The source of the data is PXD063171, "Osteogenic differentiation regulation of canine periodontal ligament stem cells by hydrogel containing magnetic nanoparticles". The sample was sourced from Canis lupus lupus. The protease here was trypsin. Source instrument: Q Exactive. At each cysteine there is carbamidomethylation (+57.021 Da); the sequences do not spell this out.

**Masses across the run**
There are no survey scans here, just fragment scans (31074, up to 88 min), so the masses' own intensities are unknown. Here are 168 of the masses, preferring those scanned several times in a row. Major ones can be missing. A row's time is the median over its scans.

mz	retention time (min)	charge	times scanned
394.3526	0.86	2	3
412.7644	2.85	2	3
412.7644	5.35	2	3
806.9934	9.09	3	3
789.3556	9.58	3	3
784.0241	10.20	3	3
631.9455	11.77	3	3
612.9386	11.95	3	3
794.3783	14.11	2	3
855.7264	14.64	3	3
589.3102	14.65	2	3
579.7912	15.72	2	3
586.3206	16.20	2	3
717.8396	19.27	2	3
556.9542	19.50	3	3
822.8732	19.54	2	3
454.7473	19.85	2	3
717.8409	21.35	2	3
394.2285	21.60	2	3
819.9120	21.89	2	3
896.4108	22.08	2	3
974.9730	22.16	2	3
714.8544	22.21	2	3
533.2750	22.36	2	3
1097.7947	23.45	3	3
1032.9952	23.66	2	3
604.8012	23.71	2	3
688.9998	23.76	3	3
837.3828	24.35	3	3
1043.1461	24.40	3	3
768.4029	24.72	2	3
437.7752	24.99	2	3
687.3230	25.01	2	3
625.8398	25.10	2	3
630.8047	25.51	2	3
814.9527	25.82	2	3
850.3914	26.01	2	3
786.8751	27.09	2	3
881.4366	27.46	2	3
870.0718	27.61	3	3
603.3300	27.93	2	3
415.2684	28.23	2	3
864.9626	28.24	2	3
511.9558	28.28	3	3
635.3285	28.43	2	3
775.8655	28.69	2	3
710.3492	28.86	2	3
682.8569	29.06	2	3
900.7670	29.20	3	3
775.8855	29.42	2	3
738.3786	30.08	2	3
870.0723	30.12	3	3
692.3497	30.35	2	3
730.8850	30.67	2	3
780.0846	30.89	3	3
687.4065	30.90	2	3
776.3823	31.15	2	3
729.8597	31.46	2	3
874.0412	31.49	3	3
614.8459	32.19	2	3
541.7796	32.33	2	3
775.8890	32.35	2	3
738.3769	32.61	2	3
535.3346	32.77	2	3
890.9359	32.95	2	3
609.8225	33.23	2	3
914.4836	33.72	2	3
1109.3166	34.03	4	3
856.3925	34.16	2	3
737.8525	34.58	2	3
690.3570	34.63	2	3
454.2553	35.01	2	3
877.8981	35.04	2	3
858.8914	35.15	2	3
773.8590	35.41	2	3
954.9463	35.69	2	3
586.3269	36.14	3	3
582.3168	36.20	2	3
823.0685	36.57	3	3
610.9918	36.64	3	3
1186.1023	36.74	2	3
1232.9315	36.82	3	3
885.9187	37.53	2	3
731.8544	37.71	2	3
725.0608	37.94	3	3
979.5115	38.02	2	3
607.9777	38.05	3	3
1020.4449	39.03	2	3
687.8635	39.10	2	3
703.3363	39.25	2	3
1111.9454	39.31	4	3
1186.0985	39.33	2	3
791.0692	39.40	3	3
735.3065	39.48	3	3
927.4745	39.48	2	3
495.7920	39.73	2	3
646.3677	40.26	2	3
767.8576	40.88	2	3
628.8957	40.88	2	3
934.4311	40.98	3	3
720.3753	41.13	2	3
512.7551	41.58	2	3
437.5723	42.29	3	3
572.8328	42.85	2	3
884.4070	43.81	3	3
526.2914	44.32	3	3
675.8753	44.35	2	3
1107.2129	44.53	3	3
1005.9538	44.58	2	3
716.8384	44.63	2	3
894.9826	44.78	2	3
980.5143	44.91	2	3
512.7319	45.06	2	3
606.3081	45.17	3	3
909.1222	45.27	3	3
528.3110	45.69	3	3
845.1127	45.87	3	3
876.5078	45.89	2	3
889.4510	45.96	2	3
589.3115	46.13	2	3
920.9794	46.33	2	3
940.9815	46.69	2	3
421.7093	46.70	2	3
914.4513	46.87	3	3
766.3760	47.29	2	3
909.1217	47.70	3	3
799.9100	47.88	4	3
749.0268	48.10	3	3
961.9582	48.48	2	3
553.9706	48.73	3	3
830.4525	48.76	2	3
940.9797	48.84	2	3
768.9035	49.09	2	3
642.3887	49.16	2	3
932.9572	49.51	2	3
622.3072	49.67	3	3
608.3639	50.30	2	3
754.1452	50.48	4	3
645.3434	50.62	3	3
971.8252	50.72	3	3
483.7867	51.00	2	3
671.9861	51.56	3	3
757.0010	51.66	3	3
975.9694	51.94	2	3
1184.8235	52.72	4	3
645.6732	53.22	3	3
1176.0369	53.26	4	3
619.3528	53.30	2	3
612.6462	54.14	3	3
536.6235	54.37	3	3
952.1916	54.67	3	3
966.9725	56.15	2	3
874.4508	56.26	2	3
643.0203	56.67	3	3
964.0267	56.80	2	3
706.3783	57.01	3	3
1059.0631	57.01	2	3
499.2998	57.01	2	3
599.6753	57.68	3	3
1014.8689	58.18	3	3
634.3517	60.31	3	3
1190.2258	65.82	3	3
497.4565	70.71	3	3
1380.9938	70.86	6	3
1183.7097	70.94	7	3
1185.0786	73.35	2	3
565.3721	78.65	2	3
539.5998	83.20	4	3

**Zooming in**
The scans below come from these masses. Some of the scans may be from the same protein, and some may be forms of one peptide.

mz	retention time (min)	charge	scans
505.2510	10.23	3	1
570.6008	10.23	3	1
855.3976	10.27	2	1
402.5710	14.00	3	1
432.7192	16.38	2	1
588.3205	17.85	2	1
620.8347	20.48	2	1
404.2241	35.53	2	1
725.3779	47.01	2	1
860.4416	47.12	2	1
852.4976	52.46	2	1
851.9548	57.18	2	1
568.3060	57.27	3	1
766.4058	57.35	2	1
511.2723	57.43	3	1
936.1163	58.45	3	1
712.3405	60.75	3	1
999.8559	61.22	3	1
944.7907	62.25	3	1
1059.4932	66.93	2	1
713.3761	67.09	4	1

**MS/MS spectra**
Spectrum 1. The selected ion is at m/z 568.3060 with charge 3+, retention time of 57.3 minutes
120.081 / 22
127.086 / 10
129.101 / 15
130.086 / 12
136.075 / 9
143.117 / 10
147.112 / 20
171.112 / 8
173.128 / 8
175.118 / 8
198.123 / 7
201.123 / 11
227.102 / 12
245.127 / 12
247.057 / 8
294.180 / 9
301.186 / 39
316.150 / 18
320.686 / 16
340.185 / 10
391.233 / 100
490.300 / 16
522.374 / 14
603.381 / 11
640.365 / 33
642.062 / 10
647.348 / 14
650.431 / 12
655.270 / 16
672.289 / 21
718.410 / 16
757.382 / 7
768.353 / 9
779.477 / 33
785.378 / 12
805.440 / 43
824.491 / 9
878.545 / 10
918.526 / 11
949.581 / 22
Sequence: K[Carbamyl]AQDEGLLSDIVPFK 80%; alternatively [Carbamyl]-KAQDEGLLSDIVPFK 10%; alternatively anything else 10%
Same sequence; the site is what is uncertain.
Peak identities, taking the likeliest candidate: 120.081: F immonium; 129.101: y1-H2O; 130.086: y1-NH3; 143.117: internal-GL-CO; 147.112: y1; 171.112: internal-GL; 173.128: internal-LS-CO; 201.123: internal-LS; 245.127: internal-PF; 294.180: y2; 316.150: internal-LSD; 391.233: y3; 490.300: y4; 603.381: y5; 655.270: b6-NH3; 672.289: b6; 718.410: y6; 757.382: a7; 768.353: b7-NH3; 785.378: b7; 805.440: y7; 918.526: y8

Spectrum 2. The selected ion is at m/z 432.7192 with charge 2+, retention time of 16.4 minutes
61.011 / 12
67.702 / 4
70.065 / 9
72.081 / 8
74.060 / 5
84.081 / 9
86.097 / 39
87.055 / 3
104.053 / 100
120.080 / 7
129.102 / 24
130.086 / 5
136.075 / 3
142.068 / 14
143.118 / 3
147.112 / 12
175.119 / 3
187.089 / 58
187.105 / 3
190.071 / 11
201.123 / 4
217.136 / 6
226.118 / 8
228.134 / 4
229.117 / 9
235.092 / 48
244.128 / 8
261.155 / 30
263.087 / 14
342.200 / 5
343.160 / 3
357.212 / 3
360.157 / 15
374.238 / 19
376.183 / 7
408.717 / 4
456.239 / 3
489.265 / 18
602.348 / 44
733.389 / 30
Sequence: MMLDLNK 99%
Peak identities: 84.081: K-NH3 immonium; 86.097: L/I immonium; 87.055: N immonium; 104.053: M immonium; 129.102: y1-H2O; 130.086: y1-NH3; 147.112: y1; 201.123: internal-LD-CO; 228.134: internal-LN; 229.117: internal-LD; 235.092: a2; 244.128: y2-NH3; 261.155: y2; 263.087: b2; 342.200: internal-LDL; 343.160: internal-DLN; 357.212: y3-NH3; 360.157: internal-MLD; 374.238: y3; 489.265: y4; 602.348: y5; 733.389: y6

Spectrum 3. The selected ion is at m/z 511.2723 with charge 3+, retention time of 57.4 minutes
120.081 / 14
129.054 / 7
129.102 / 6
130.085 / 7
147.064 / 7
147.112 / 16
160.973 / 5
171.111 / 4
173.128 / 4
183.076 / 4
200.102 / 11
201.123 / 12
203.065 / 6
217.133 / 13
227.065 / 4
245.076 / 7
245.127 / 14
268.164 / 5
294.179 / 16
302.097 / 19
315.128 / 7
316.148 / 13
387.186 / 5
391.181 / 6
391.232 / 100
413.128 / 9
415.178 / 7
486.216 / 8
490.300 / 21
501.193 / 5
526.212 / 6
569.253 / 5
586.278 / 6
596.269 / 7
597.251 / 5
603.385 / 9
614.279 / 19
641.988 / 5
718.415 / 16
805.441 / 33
Sequence: AQDEGLLSDIVPFK 99%
Peak identities: 120.081: F immonium; 129.102: y1-H2O; 130.085: y1-NH3; 147.112: y1; 171.111: internal-GL; 173.128: internal-LS-CO; 183.076: b2-NH3; 200.102: b2; 201.123: internal-LS; 203.065: internal-SD; 217.133: internal-PF-CO; 227.065: internal-DE-H2O; 245.076: internal-DE; 245.127: internal-PF; 294.179: y2; 302.097: internal-DEG; 315.128: b3; 316.148: internal-LSD; 391.232: y3; 415.178: internal-DEGL; 490.300: y4; 501.193: b5; 586.278: a6; 596.269: b6-H2O; 597.251: b6-NH3; 603.385: y5; 614.279: b6; 718.415: y6; 805.441: y7

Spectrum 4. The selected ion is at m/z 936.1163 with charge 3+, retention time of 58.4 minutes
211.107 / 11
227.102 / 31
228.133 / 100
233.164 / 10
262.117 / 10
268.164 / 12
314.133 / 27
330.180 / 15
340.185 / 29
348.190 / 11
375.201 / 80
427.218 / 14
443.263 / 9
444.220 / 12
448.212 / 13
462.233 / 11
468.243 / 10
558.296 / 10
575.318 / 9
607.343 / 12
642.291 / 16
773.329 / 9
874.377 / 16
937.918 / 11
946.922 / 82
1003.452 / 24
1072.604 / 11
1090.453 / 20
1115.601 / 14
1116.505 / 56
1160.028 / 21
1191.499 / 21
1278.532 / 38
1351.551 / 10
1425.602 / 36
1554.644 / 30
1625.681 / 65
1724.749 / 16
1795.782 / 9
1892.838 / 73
Sequence: LNFLSPELPAVAEFSTSETMGHSADR 99%
Peak identities: 211.107: b2-NH3; 227.102: internal-PE; 228.133: b2; 262.117: internal-NF; 268.164: internal-PAV; 314.133: internal-SPE; 330.180: internal-FLS-H2O; 340.185: internal-PEL; 348.190: internal-FLS; 375.201: b3; 427.218: internal-LSPE; 448.212: y4; 462.233: internal-NFLS; 468.243: internal-PAVAE; 558.296: b5-NH3; 575.318: b5; 607.343: internal-PELPAV; 642.291: y6; 773.329: y7; 874.377: y8; 937.918: y18-H2O^2; 946.922: y18^2; 1003.452: y19^2; 1090.453: y10; 1116.505: y21^2; 1160.028: y22^2; 1191.499: y11; 1278.532: y12; 1425.602: y13; 1554.644: y14; 1625.681: y15; 1724.749: y16; 1795.782: y17; 1892.838: y18

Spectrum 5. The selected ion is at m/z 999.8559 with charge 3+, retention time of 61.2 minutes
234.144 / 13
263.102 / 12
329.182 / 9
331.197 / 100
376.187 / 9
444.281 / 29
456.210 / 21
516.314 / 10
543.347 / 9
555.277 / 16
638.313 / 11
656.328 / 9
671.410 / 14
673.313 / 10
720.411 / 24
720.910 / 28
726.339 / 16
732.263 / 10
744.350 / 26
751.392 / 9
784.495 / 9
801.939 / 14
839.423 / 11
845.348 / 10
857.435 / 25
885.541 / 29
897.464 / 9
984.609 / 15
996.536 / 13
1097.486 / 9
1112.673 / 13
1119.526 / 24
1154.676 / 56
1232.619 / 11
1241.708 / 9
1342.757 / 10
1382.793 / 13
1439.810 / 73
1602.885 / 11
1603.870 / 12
Sequence: TVQSEQAIFDIYYPTEQVTIQVLPSK 99%
Peak identities: 234.144: y2; 263.102: internal-FD; 329.182: b3; 331.197: y3; 376.187: internal-IFD; 444.281: y4; 456.210: internal-PTEQ; 543.347: y5; 555.277: internal-PTEQV; 656.328: internal-PTEQVT; 671.410: y6; 673.313: b6; 720.411: y13^2; 720.910: y13^2 M+1; 726.339: b7-H2O; 744.350: b7; 784.495: y7; 801.939: y14^2; 839.423: b8-H2O; 857.435: b8; 885.541: y8; 984.609: y9; 1112.673: y10; 1119.526: b10; 1232.619: b11; 1241.708: y11; 1342.757: y12; 1439.810: y13; 1602.885: y14

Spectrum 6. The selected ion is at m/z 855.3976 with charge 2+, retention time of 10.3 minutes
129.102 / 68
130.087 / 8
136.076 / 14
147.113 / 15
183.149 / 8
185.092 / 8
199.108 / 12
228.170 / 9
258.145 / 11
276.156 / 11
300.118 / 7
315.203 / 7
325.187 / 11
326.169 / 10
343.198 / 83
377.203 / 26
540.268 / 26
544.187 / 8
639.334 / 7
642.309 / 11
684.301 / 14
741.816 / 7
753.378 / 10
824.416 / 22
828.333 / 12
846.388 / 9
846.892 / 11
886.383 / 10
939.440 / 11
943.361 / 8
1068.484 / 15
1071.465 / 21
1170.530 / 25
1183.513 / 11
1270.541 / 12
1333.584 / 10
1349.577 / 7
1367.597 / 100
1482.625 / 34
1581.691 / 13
Sequence: KVDPSDEDANVYTEK 99%
Peak identities: 129.102: y1-H2O; 130.087: y1-NH3; 136.076: Y immonium; 147.113: y1; 185.092: internal-PS; 228.170: b2; 258.145: y2-H2O; 276.156: y2; 300.118: internal-DPS; 315.203: a3; 325.187: b3-H2O; 326.169: b3-NH3; 343.198: b3; 377.203: y3; 540.268: y4; 544.187: internal-PSDED; 639.334: y5; 642.309: b6; 684.301: y12^2; 741.816: y13^2; 753.378: y6; 824.416: y7; 846.388: precursor-H2O^2; 846.892: precursor-H2O^2 M+1; 886.383: b8; 939.440: y8; 1068.484: y9; 1071.465: b10; 1170.530: b11; 1183.513: y10; 1270.541: y11; 1333.584: b12; 1349.577: y12-H2O; 1367.597: y12; 1482.625: y13; 1581.691: y14

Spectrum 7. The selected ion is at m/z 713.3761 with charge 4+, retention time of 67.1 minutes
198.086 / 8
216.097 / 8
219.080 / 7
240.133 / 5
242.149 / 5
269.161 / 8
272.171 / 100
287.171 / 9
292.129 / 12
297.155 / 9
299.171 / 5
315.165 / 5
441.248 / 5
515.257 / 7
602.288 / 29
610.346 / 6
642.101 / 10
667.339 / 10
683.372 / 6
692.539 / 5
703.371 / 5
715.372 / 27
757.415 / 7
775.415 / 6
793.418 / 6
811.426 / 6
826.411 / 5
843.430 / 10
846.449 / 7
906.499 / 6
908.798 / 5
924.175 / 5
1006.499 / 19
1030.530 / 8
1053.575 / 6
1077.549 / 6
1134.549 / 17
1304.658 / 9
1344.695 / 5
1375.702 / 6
Sequence: AGSVPSLAAGLFFGSLAGLGAYQLSQDPR 99%
Peak identities: 198.086: b3-H2O; 216.097: b3; 242.149: internal-QL; 272.171: y2; 287.171: a4; 292.129: internal-YQ; 297.155: b4-H2O; 299.171: internal-AGLG; 315.165: b4; 515.257: y4; 602.288: y5; 683.372: b8; 715.372: y6; 793.418: b10-H2O; 811.426: b10; 826.411: y7-NH3; 843.430: y7; 906.499: b11-H2O; 1006.499: y8; 1053.575: b12-H2O; 1134.549: y10; 1304.658: y12; 1344.695: b15-H2O; 1375.702: y13

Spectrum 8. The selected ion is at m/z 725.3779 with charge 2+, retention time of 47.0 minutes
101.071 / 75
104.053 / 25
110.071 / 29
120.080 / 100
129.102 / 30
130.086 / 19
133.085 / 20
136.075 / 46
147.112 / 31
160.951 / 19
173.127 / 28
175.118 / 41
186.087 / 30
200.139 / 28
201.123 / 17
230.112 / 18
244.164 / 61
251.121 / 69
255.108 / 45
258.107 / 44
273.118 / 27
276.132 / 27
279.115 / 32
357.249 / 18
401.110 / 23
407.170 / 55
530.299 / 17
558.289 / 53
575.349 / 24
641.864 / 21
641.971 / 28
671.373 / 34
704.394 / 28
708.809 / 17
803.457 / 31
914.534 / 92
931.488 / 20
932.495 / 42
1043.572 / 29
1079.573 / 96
Sequence: MFQEPLFAEIPK 99%
Peak identities: 101.071: Q immonium; 104.053: M immonium; 120.080: F immonium; 129.102: y1-H2O; 130.086: y1-NH3; 147.112: y1; 244.164: y2; 251.121: a2; 279.115: b2; 357.249: y3; 407.170: b3; 558.289: internal-PLFAE; 671.373: internal-PLFAEI; 704.394: y6; 914.534: y8; 1043.572: y9

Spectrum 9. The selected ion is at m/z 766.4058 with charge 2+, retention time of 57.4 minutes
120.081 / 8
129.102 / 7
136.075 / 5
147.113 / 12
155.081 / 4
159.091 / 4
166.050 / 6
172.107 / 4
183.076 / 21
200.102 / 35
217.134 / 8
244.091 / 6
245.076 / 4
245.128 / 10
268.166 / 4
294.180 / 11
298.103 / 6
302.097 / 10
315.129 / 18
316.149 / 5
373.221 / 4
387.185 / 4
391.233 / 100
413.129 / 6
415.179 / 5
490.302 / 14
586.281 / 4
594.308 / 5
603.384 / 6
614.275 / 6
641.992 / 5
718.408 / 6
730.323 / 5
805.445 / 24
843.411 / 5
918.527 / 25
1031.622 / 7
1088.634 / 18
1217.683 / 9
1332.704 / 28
The same neutral mass as scan 3, in a different charge state and at about the same time. The peaks in common include that scan's b6, y1, y2, y3, y4, y5, y6 and y7.
Sequence: AQDEGLLSDIVPFK 99%
Peak identities: 120.081: F immonium; 129.102: y1-H2O; 147.113: y1; 172.107: a2; 183.076: b2-NH3; 200.102: b2; 217.134: internal-PF-CO; 244.091: internal-QD; 245.076: internal-DE; 245.128: internal-PF; 294.180: y2; 298.103: b3-NH3; 302.097: internal-DEG; 315.129: b3; 316.149: internal-LSD; 373.221: y3-H2O; 391.233: y3; 415.179: internal-DEGL; 490.302: y4; 586.281: a6; 603.384: y5; 614.275: b6; 718.408: y6; 805.445: y7; 918.527: y8; 1088.634: y10; 1217.683: y11; 1332.704: y12

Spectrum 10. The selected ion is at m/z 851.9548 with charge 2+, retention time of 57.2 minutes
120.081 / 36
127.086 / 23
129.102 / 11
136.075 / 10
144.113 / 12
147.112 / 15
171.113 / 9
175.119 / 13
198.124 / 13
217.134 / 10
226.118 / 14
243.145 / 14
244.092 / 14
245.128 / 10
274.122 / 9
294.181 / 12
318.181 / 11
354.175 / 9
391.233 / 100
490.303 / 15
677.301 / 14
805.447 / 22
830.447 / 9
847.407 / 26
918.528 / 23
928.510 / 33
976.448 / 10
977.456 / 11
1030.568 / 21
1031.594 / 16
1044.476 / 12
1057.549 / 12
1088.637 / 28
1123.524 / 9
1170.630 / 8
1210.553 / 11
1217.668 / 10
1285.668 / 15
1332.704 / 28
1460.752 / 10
Compared with scan 9, the neutral mass is about 171.10 Da heavier. The peaks in common include that scan's y2, y3, y4, y7, y8, y10, y11 and y12.
Sequence: K[Carbamyl]AQDEGLLSDIVPFK 85%; alternatively anything else 15%
Peak identities: 120.081: F immonium; 129.102: y1-H2O; 144.113: a1; 147.112: y1; 171.113: internal-GL; 217.134: internal-PF-CO; 226.118: b2-NH3; 243.145: b2; 244.092: internal-QD; 245.128: internal-PF; 294.181: y2; 354.175: b3-NH3; 391.233: y3; 490.303: y4; 805.447: y7; 918.528: y8; 1088.637: y10; 1217.668: y11; 1332.704: y12; 1460.752: y13

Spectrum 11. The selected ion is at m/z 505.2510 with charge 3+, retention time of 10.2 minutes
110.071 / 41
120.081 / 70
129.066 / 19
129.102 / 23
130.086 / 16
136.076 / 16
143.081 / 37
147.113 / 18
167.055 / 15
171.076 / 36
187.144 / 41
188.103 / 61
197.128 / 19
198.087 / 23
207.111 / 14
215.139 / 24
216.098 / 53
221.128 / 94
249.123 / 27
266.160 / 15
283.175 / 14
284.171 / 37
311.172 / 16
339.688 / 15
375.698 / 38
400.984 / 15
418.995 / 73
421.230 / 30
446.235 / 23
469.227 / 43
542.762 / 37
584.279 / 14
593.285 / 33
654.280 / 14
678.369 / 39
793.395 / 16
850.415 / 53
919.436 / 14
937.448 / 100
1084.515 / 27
Sequence: TLNGSEMAPATFFK 30%; alternatively anything else 70%
Peak identities: 120.081: F immonium; 129.102: y1-H2O; 130.086: y1-NH3; 147.113: y1; 187.144: a2; 197.128: b2-H2O; 215.139: b2; 221.128: y3^2; 311.172: b3-H2O; 584.279: y11-H2O^2; 593.285: y11^2

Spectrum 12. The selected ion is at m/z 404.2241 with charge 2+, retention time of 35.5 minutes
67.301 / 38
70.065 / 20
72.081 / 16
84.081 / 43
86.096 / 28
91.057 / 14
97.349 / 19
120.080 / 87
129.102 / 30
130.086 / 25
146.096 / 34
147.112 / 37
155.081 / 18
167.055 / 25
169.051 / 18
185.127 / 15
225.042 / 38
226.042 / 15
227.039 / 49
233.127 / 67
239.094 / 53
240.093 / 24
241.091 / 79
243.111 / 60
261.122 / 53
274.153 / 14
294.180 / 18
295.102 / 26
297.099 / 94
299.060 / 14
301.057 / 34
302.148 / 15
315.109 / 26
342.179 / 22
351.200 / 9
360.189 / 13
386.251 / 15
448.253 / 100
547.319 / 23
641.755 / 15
Sequence: VIM[Oxidation]PGFK 60%; alternatively anything else 40%
Peak identities: 70.065: P immonium; 72.081: V immonium; 84.081: K-NH3 immonium; 86.096: L/I immonium; 120.080: F immonium; 129.102: y1-H2O; 130.086: y1-NH3; 147.112: y1; 294.180: y2; 302.148: internal-PGF; 342.179: b3-H2O; 351.200: y3; 360.189: b3; 448.253: y4

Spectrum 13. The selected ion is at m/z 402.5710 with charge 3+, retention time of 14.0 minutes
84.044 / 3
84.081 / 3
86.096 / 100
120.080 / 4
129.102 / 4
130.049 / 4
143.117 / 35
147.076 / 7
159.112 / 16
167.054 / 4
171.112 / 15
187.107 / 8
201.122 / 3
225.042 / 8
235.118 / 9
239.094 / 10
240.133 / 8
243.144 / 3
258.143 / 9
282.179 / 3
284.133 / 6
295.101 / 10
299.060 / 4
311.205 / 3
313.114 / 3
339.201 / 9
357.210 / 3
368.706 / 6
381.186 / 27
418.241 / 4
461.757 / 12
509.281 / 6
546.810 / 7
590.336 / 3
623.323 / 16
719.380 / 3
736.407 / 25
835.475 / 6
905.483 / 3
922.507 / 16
Sequence: LGISVLNKPHQ 99%
Peak identities: 84.044: Q-NH3 immonium; 84.081: K-NH3 immonium; 86.096: L/I immonium; 130.049: y1-NH3; 143.117: a2; 147.076: y1; 159.112: internal-SV-CO; 171.112: b2; 187.107: internal-SV; 201.122: internal-IS; 235.118: internal-PH; 240.133: internal-GIS-H2O; 243.144: internal-NK; 258.143: internal-GIS; 284.133: y2; 357.210: internal-GISV; 368.706: y6^2; 381.186: y3; 418.241: y7^2; 461.757: y8^2; 509.281: y4; 546.810: y10^2; 623.323: y5; 719.380: y6-NH3; 736.407: y6; 835.475: y7; 905.483: y8-NH3; 922.507: y8

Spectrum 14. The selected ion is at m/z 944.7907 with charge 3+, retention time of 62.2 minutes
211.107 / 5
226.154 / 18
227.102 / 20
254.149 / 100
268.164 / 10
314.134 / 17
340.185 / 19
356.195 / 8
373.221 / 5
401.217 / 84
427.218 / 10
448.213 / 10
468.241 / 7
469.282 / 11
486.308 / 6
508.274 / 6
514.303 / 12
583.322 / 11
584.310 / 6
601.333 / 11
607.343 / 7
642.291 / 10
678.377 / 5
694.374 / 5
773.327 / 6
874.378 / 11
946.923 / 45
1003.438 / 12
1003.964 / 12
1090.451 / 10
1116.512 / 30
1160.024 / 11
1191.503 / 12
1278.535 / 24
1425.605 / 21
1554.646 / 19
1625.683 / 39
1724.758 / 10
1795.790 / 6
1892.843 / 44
Against scan 4, this peptide measures about 26.02 Da heavier. Shared peaks include scan 4's y14, y15, y16, y17, y18, y18^2, y21^2 and y22^2. Shifted by that mass: scan 4's b2 to 254.149, b3 to 401.217, b5 to 601.333.
Sequence: [Delta:H(2)C(2)]-LNFLSPELPAVAEFSTSETMGHSADR 85%; alternatively anything else 15%
Peak identities: 226.154: a2; 227.102: internal-PE; 254.149: b2; 268.164: internal-PAV; 314.134: internal-SPE; 340.185: internal-PEL; 373.221: a3; 401.217: b3; 427.218: internal-LSPE; 448.213: y4; 468.241: internal-PAVAE; 486.308: a4; 508.274: internal-PELPA; 514.303: b4; 583.322: b5-H2O; 584.310: b5-NH3; 601.333: b5; 607.343: internal-PELPAV; 642.291: y6; 773.327: y7; 874.378: y8; 946.923: y18^2; 1090.451: y10; 1116.512: y21^2; 1160.024: y22^2; 1191.503: y11; 1278.535: y12; 1425.605: y13; 1554.646: y14; 1625.683: y15; 1724.758: y16; 1795.790: y17; 1892.843: y18

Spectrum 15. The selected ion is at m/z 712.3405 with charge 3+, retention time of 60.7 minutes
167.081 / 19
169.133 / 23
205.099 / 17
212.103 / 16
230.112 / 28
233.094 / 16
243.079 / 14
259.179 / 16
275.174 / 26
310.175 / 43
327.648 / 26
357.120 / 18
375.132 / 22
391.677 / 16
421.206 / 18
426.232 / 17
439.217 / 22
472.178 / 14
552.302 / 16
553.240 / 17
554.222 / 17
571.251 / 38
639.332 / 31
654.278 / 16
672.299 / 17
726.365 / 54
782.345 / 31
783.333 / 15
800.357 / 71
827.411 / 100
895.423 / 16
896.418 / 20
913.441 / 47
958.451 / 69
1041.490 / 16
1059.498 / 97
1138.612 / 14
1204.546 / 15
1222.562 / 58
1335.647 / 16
Sequence: QMDPVTQLYTMTSSLEYK 99%
Peak identities: 205.099: internal-TM-CO; 212.103: internal-TQ-H2O; 230.112: internal-TQ; 233.094: internal-TM; 243.079: b2-NH3; 310.175: y2; 357.120: b3-H2O; 375.132: b3; 421.206: y3-H2O; 426.232: internal-PVTQ; 439.217: y3; 552.302: y4; 553.240: b5-H2O; 554.222: b5-NH3; 571.251: b5; 639.332: y5; 672.299: b6; 726.365: y6; 782.345: b7-H2O; 783.333: b7-NH3; 800.357: b7; 827.411: y7; 895.423: b8-H2O; 896.418: b8-NH3; 913.441: b8; 958.451: y8; 1041.490: y9-H2O; 1059.498: y9; 1204.546: y10-H2O; 1222.562: y10; 1335.647: y11

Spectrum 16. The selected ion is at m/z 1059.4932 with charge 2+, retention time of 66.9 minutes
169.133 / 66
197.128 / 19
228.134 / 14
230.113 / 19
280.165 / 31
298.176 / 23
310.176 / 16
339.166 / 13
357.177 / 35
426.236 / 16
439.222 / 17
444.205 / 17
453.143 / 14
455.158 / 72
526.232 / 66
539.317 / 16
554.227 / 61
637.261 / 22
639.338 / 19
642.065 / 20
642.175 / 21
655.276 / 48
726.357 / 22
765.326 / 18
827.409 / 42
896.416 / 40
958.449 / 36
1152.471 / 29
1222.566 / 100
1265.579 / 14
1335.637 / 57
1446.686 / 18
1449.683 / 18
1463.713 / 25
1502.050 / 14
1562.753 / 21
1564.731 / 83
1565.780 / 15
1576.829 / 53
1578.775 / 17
Against scan 15, the neutral mass is about 17.03 Da lighter. The peaks in common include scan 15's y2, y3, y5, y6, y7, y8, y10 and y11. Shifted by that mass: that scan's b5 to 554.227, b6 to 655.276, b8 to 896.416.
Sequence: [Gln->pyro-Glu]-QMDPVTQLYTMTSSLEYK 99%
Peak identities: 169.133: internal-PV-CO; 197.128: internal-PV; 230.113: internal-TQ; 280.165: internal-PVT-H2O; 298.176: internal-PVT; 310.176: y2; 426.236: internal-PVTQ; 439.222: y3; 455.158: b4; 526.232: a5; 539.317: internal-PVTQL; 554.227: b5; 637.261: b6-H2O; 639.338: y5; 655.276: b6; 726.357: y6; 765.326: b7-H2O; 827.409: y7; 896.416: b8; 958.449: y8; 1222.566: y10; 1335.637: y11; 1446.686: y12-NH3; 1463.713: y12; 1564.731: y13
Likely co-fragmented peptide: SLQDIIAILGMDELSEEDK/2 at m/z 1060.03, with 444.205: b4; 1152.471: y10; 1449.683: y13; 1562.753: y14

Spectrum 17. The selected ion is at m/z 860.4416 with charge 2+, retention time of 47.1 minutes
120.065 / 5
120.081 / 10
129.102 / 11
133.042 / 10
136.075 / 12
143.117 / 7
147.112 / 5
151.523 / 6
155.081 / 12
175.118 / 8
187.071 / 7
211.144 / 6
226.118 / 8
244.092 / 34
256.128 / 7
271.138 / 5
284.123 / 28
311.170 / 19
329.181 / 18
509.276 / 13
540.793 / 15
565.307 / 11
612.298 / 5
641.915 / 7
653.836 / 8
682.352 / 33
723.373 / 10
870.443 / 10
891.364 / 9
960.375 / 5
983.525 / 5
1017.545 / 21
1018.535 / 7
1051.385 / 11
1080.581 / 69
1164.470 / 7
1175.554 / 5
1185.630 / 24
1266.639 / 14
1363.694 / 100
Sequence: ADGIPGEPLFNYASIR 99%
Peak identities: 120.081: F immonium; 136.075: Y immonium; 155.081: internal-PG; 175.118: y1; 187.071: b2; 211.144: internal-IP; 244.092: b3; 284.123: internal-PGE; 540.793: y9^2; 682.352: y12^2; 723.373: y6; 870.443: y7; 983.525: y8; 1080.581: y9; 1266.639: y11; 1363.694: y12

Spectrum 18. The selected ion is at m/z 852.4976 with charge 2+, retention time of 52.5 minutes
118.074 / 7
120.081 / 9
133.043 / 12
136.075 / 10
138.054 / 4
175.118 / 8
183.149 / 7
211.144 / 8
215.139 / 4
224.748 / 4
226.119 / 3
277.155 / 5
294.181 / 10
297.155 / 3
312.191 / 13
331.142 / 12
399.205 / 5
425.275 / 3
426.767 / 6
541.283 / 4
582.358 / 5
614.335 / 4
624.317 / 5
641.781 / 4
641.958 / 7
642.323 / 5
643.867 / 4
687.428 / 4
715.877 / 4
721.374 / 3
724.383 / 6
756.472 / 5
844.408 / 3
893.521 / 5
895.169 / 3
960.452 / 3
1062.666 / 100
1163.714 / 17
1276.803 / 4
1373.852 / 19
Sequence: IGCPLTPLPPVSIAIR 90%
Peak identities: 133.043: C(cam) immonium; 175.118: y1; 183.149: internal-PL-CO; 211.144: internal-PL; 215.139: internal-LT; 294.181: internal-PPV; 312.191: internal-PLT; 331.142: b3; 425.275: internal-LTPL; 426.767: y8^2; 541.283: b5; 582.358: y11^2; 614.335: a6; 624.317: b6-H2O; 642.323: b6; 687.428: y13^2; 721.374: b7-H2O; 1062.666: y10; 1163.714: y11; 1276.803: y12; 1373.852: y13

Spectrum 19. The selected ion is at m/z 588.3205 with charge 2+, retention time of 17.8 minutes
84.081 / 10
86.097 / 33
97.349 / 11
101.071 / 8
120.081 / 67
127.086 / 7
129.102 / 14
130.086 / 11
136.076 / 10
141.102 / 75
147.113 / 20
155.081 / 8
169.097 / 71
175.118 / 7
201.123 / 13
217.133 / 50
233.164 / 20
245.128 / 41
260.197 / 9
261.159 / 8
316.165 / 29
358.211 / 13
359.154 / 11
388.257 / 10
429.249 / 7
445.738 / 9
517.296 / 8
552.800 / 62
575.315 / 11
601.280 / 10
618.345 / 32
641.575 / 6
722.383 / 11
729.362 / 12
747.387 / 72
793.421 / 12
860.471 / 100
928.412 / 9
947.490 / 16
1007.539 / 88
Sequence: APFLETEQLK 99%
Peak identities: 84.081: K-NH3 immonium; 86.097: L/I immonium; 101.071: Q immonium; 120.081: F immonium; 129.102: y1-H2O; 130.086: y1-NH3; 141.102: a2; 147.113: y1; 169.097: b2; 217.133: internal-PF-CO; 233.164: internal-FL-CO; 245.128: internal-PF; 260.197: y2; 261.159: internal-FL; 316.165: b3; 358.211: internal-PFL; 359.154: internal-TEQ; 388.257: y3; 429.249: b4; 517.296: y4; 552.800: y9^2; 618.345: y5; 747.387: y6; 860.471: y7; 1007.539: y8

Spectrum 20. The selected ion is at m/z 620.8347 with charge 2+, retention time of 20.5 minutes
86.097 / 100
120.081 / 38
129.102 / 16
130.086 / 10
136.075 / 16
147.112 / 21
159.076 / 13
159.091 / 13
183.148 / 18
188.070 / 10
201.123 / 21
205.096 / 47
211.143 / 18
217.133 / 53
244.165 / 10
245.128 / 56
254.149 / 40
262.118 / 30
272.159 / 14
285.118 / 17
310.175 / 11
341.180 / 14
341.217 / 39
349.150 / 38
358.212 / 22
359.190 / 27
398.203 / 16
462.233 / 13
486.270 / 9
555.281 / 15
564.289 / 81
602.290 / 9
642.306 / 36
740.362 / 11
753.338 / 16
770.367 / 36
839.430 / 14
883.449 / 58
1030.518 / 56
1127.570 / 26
Sequence: IPFLQSGTSYK 99%
Peak identities: 86.097: L/I immonium; 120.081: F immonium; 129.102: y1-H2O; 130.086: y1-NH3; 136.075: Y immonium; 147.112: y1; 159.076: internal-GT; 183.148: a2; 211.143: b2; 217.133: internal-PF-CO; 245.128: internal-PF; 310.175: y2; 358.212: b3; 486.270: internal-PFLQ; 555.281: y5; 564.289: y10^2; 642.306: y6; 753.338: y7-NH3; 770.367: y7; 883.449: y8; 1030.518: y9; 1127.570: y10

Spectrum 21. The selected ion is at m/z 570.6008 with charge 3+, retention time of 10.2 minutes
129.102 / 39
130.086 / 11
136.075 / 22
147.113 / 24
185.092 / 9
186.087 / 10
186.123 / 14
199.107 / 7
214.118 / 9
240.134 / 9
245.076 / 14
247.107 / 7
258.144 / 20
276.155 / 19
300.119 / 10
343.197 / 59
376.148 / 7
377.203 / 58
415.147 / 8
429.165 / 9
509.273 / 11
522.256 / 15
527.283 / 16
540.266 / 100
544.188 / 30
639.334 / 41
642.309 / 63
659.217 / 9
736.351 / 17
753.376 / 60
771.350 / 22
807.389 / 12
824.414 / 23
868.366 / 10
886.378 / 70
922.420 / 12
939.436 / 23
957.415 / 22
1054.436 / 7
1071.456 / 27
Same neutral mass as scan 6, at another charge and at about the same time. Recurring here: scan 6's y1, y2, y3, y4, y5, y6, y7 and y8.
Sequence: KVDPSDEDANVYTEK 99%
Peak identities: 129.102: y1-H2O; 130.086: y1-NH3; 136.075: Y immonium; 147.113: y1; 185.092: internal-PS; 186.087: internal-AN; 186.123: internal-NV-CO; 214.118: internal-NV; 245.076: internal-DE; 258.144: y2-H2O; 276.155: y2; 300.119: internal-DPS; 343.197: b3; 377.203: y3; 415.147: internal-DPSD; 509.273: b5-H2O; 522.256: y4-H2O; 527.283: b5; 540.266: y4; 544.188: internal-PSDED; 639.334: y5; 642.309: b6; 736.351: y6-NH3; 753.376: y6; 771.350: b7; 807.389: y7-NH3; 824.414: y7; 868.366: b8-H2O; 886.378: b8; 922.420: y8-NH3; 939.436: y8; 957.415: b9; 1054.436: b10-NH3; 1071.456: b10

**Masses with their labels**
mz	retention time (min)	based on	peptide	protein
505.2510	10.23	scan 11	TLNGSEMAPATFFK (only a guess)	-
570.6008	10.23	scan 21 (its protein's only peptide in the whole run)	KVDPSDEDANVYTEK	CPQ (rests on one peptide)
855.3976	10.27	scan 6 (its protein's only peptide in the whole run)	KVDPSDEDANVYTEK	CPQ (rests on one peptide)
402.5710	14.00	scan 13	LGISVLNKPHQ	Transmembrane protein 14C (A0A8C0YZQ5)
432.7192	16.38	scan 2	MMLDLNK	HADHB
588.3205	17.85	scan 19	APFLETEQLK	ALCAM
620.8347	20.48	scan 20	IPFLQSGTSYK	HADHB
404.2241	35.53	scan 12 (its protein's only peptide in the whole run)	VIM[Oxidation]PGFK (uncertain)	TDRD6, if the peptide is right (rests on one peptide)
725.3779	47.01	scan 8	MFQEPLFAEIPK	CTSL
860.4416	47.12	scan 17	ADGIPGEPLFNYASIR	EOGT
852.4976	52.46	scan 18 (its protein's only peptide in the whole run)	IGCPLTPLPPVSIAIR	RAB3GAP1 (rests on one peptide)
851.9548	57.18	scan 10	K[Carbamyl]AQDEGLLSDIVPFK	HADHB
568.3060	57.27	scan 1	K[Carbamyl]AQDEGLLSDIVPFK (site uncertain)	HADHB
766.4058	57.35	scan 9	AQDEGLLSDIVPFK	HADHB
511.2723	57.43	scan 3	AQDEGLLSDIVPFK	HADHB
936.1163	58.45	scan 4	LNFLSPELPAVAEFSTSETMGHSADR	HADHB
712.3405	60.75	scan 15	QMDPVTQLYTMTSSLEYK	ALCAM
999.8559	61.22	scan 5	TVQSEQAIFDIYYPTEQVTIQVLPSK	ALCAM
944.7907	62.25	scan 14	[Delta:H(2)C(2)]-LNFLSPELPAVAEFSTSETMGHSADR	HADHB
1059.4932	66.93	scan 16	[Gln->pyro-Glu]-QMDPVTQLYTMTSSLEYK	ALCAM
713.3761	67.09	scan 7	AGSVPSLAAGLFFGSLAGLGAYQLSQDPR	Transmembrane protein 14C (A0A8C0YZQ5)

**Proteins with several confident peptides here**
- Scans 1, 2, 3, 4, 9, 10, 14 and 20: 5 peptides of Trifunctional enzyme subunit beta, mitochondrial (HADHB, A0A8C0QIR3). These scans cover residues 63-73, 183-189, 205-230 and 255-269 of its 475 residues.
- Scans 5, 15, 16 and 19: 3 peptides of CD166 antigen (ALCAM, A0A8C0T4H7). These scans cover residues 143-152, 191-208 and 232-257 of its 583 residues.
- Scans 7 and 13: 2 peptides of Transmembrane protein 14C (LOC478720, A0A8C0YZQ5). These scans cover residues 33-61 and 104-114 of its 114 residues.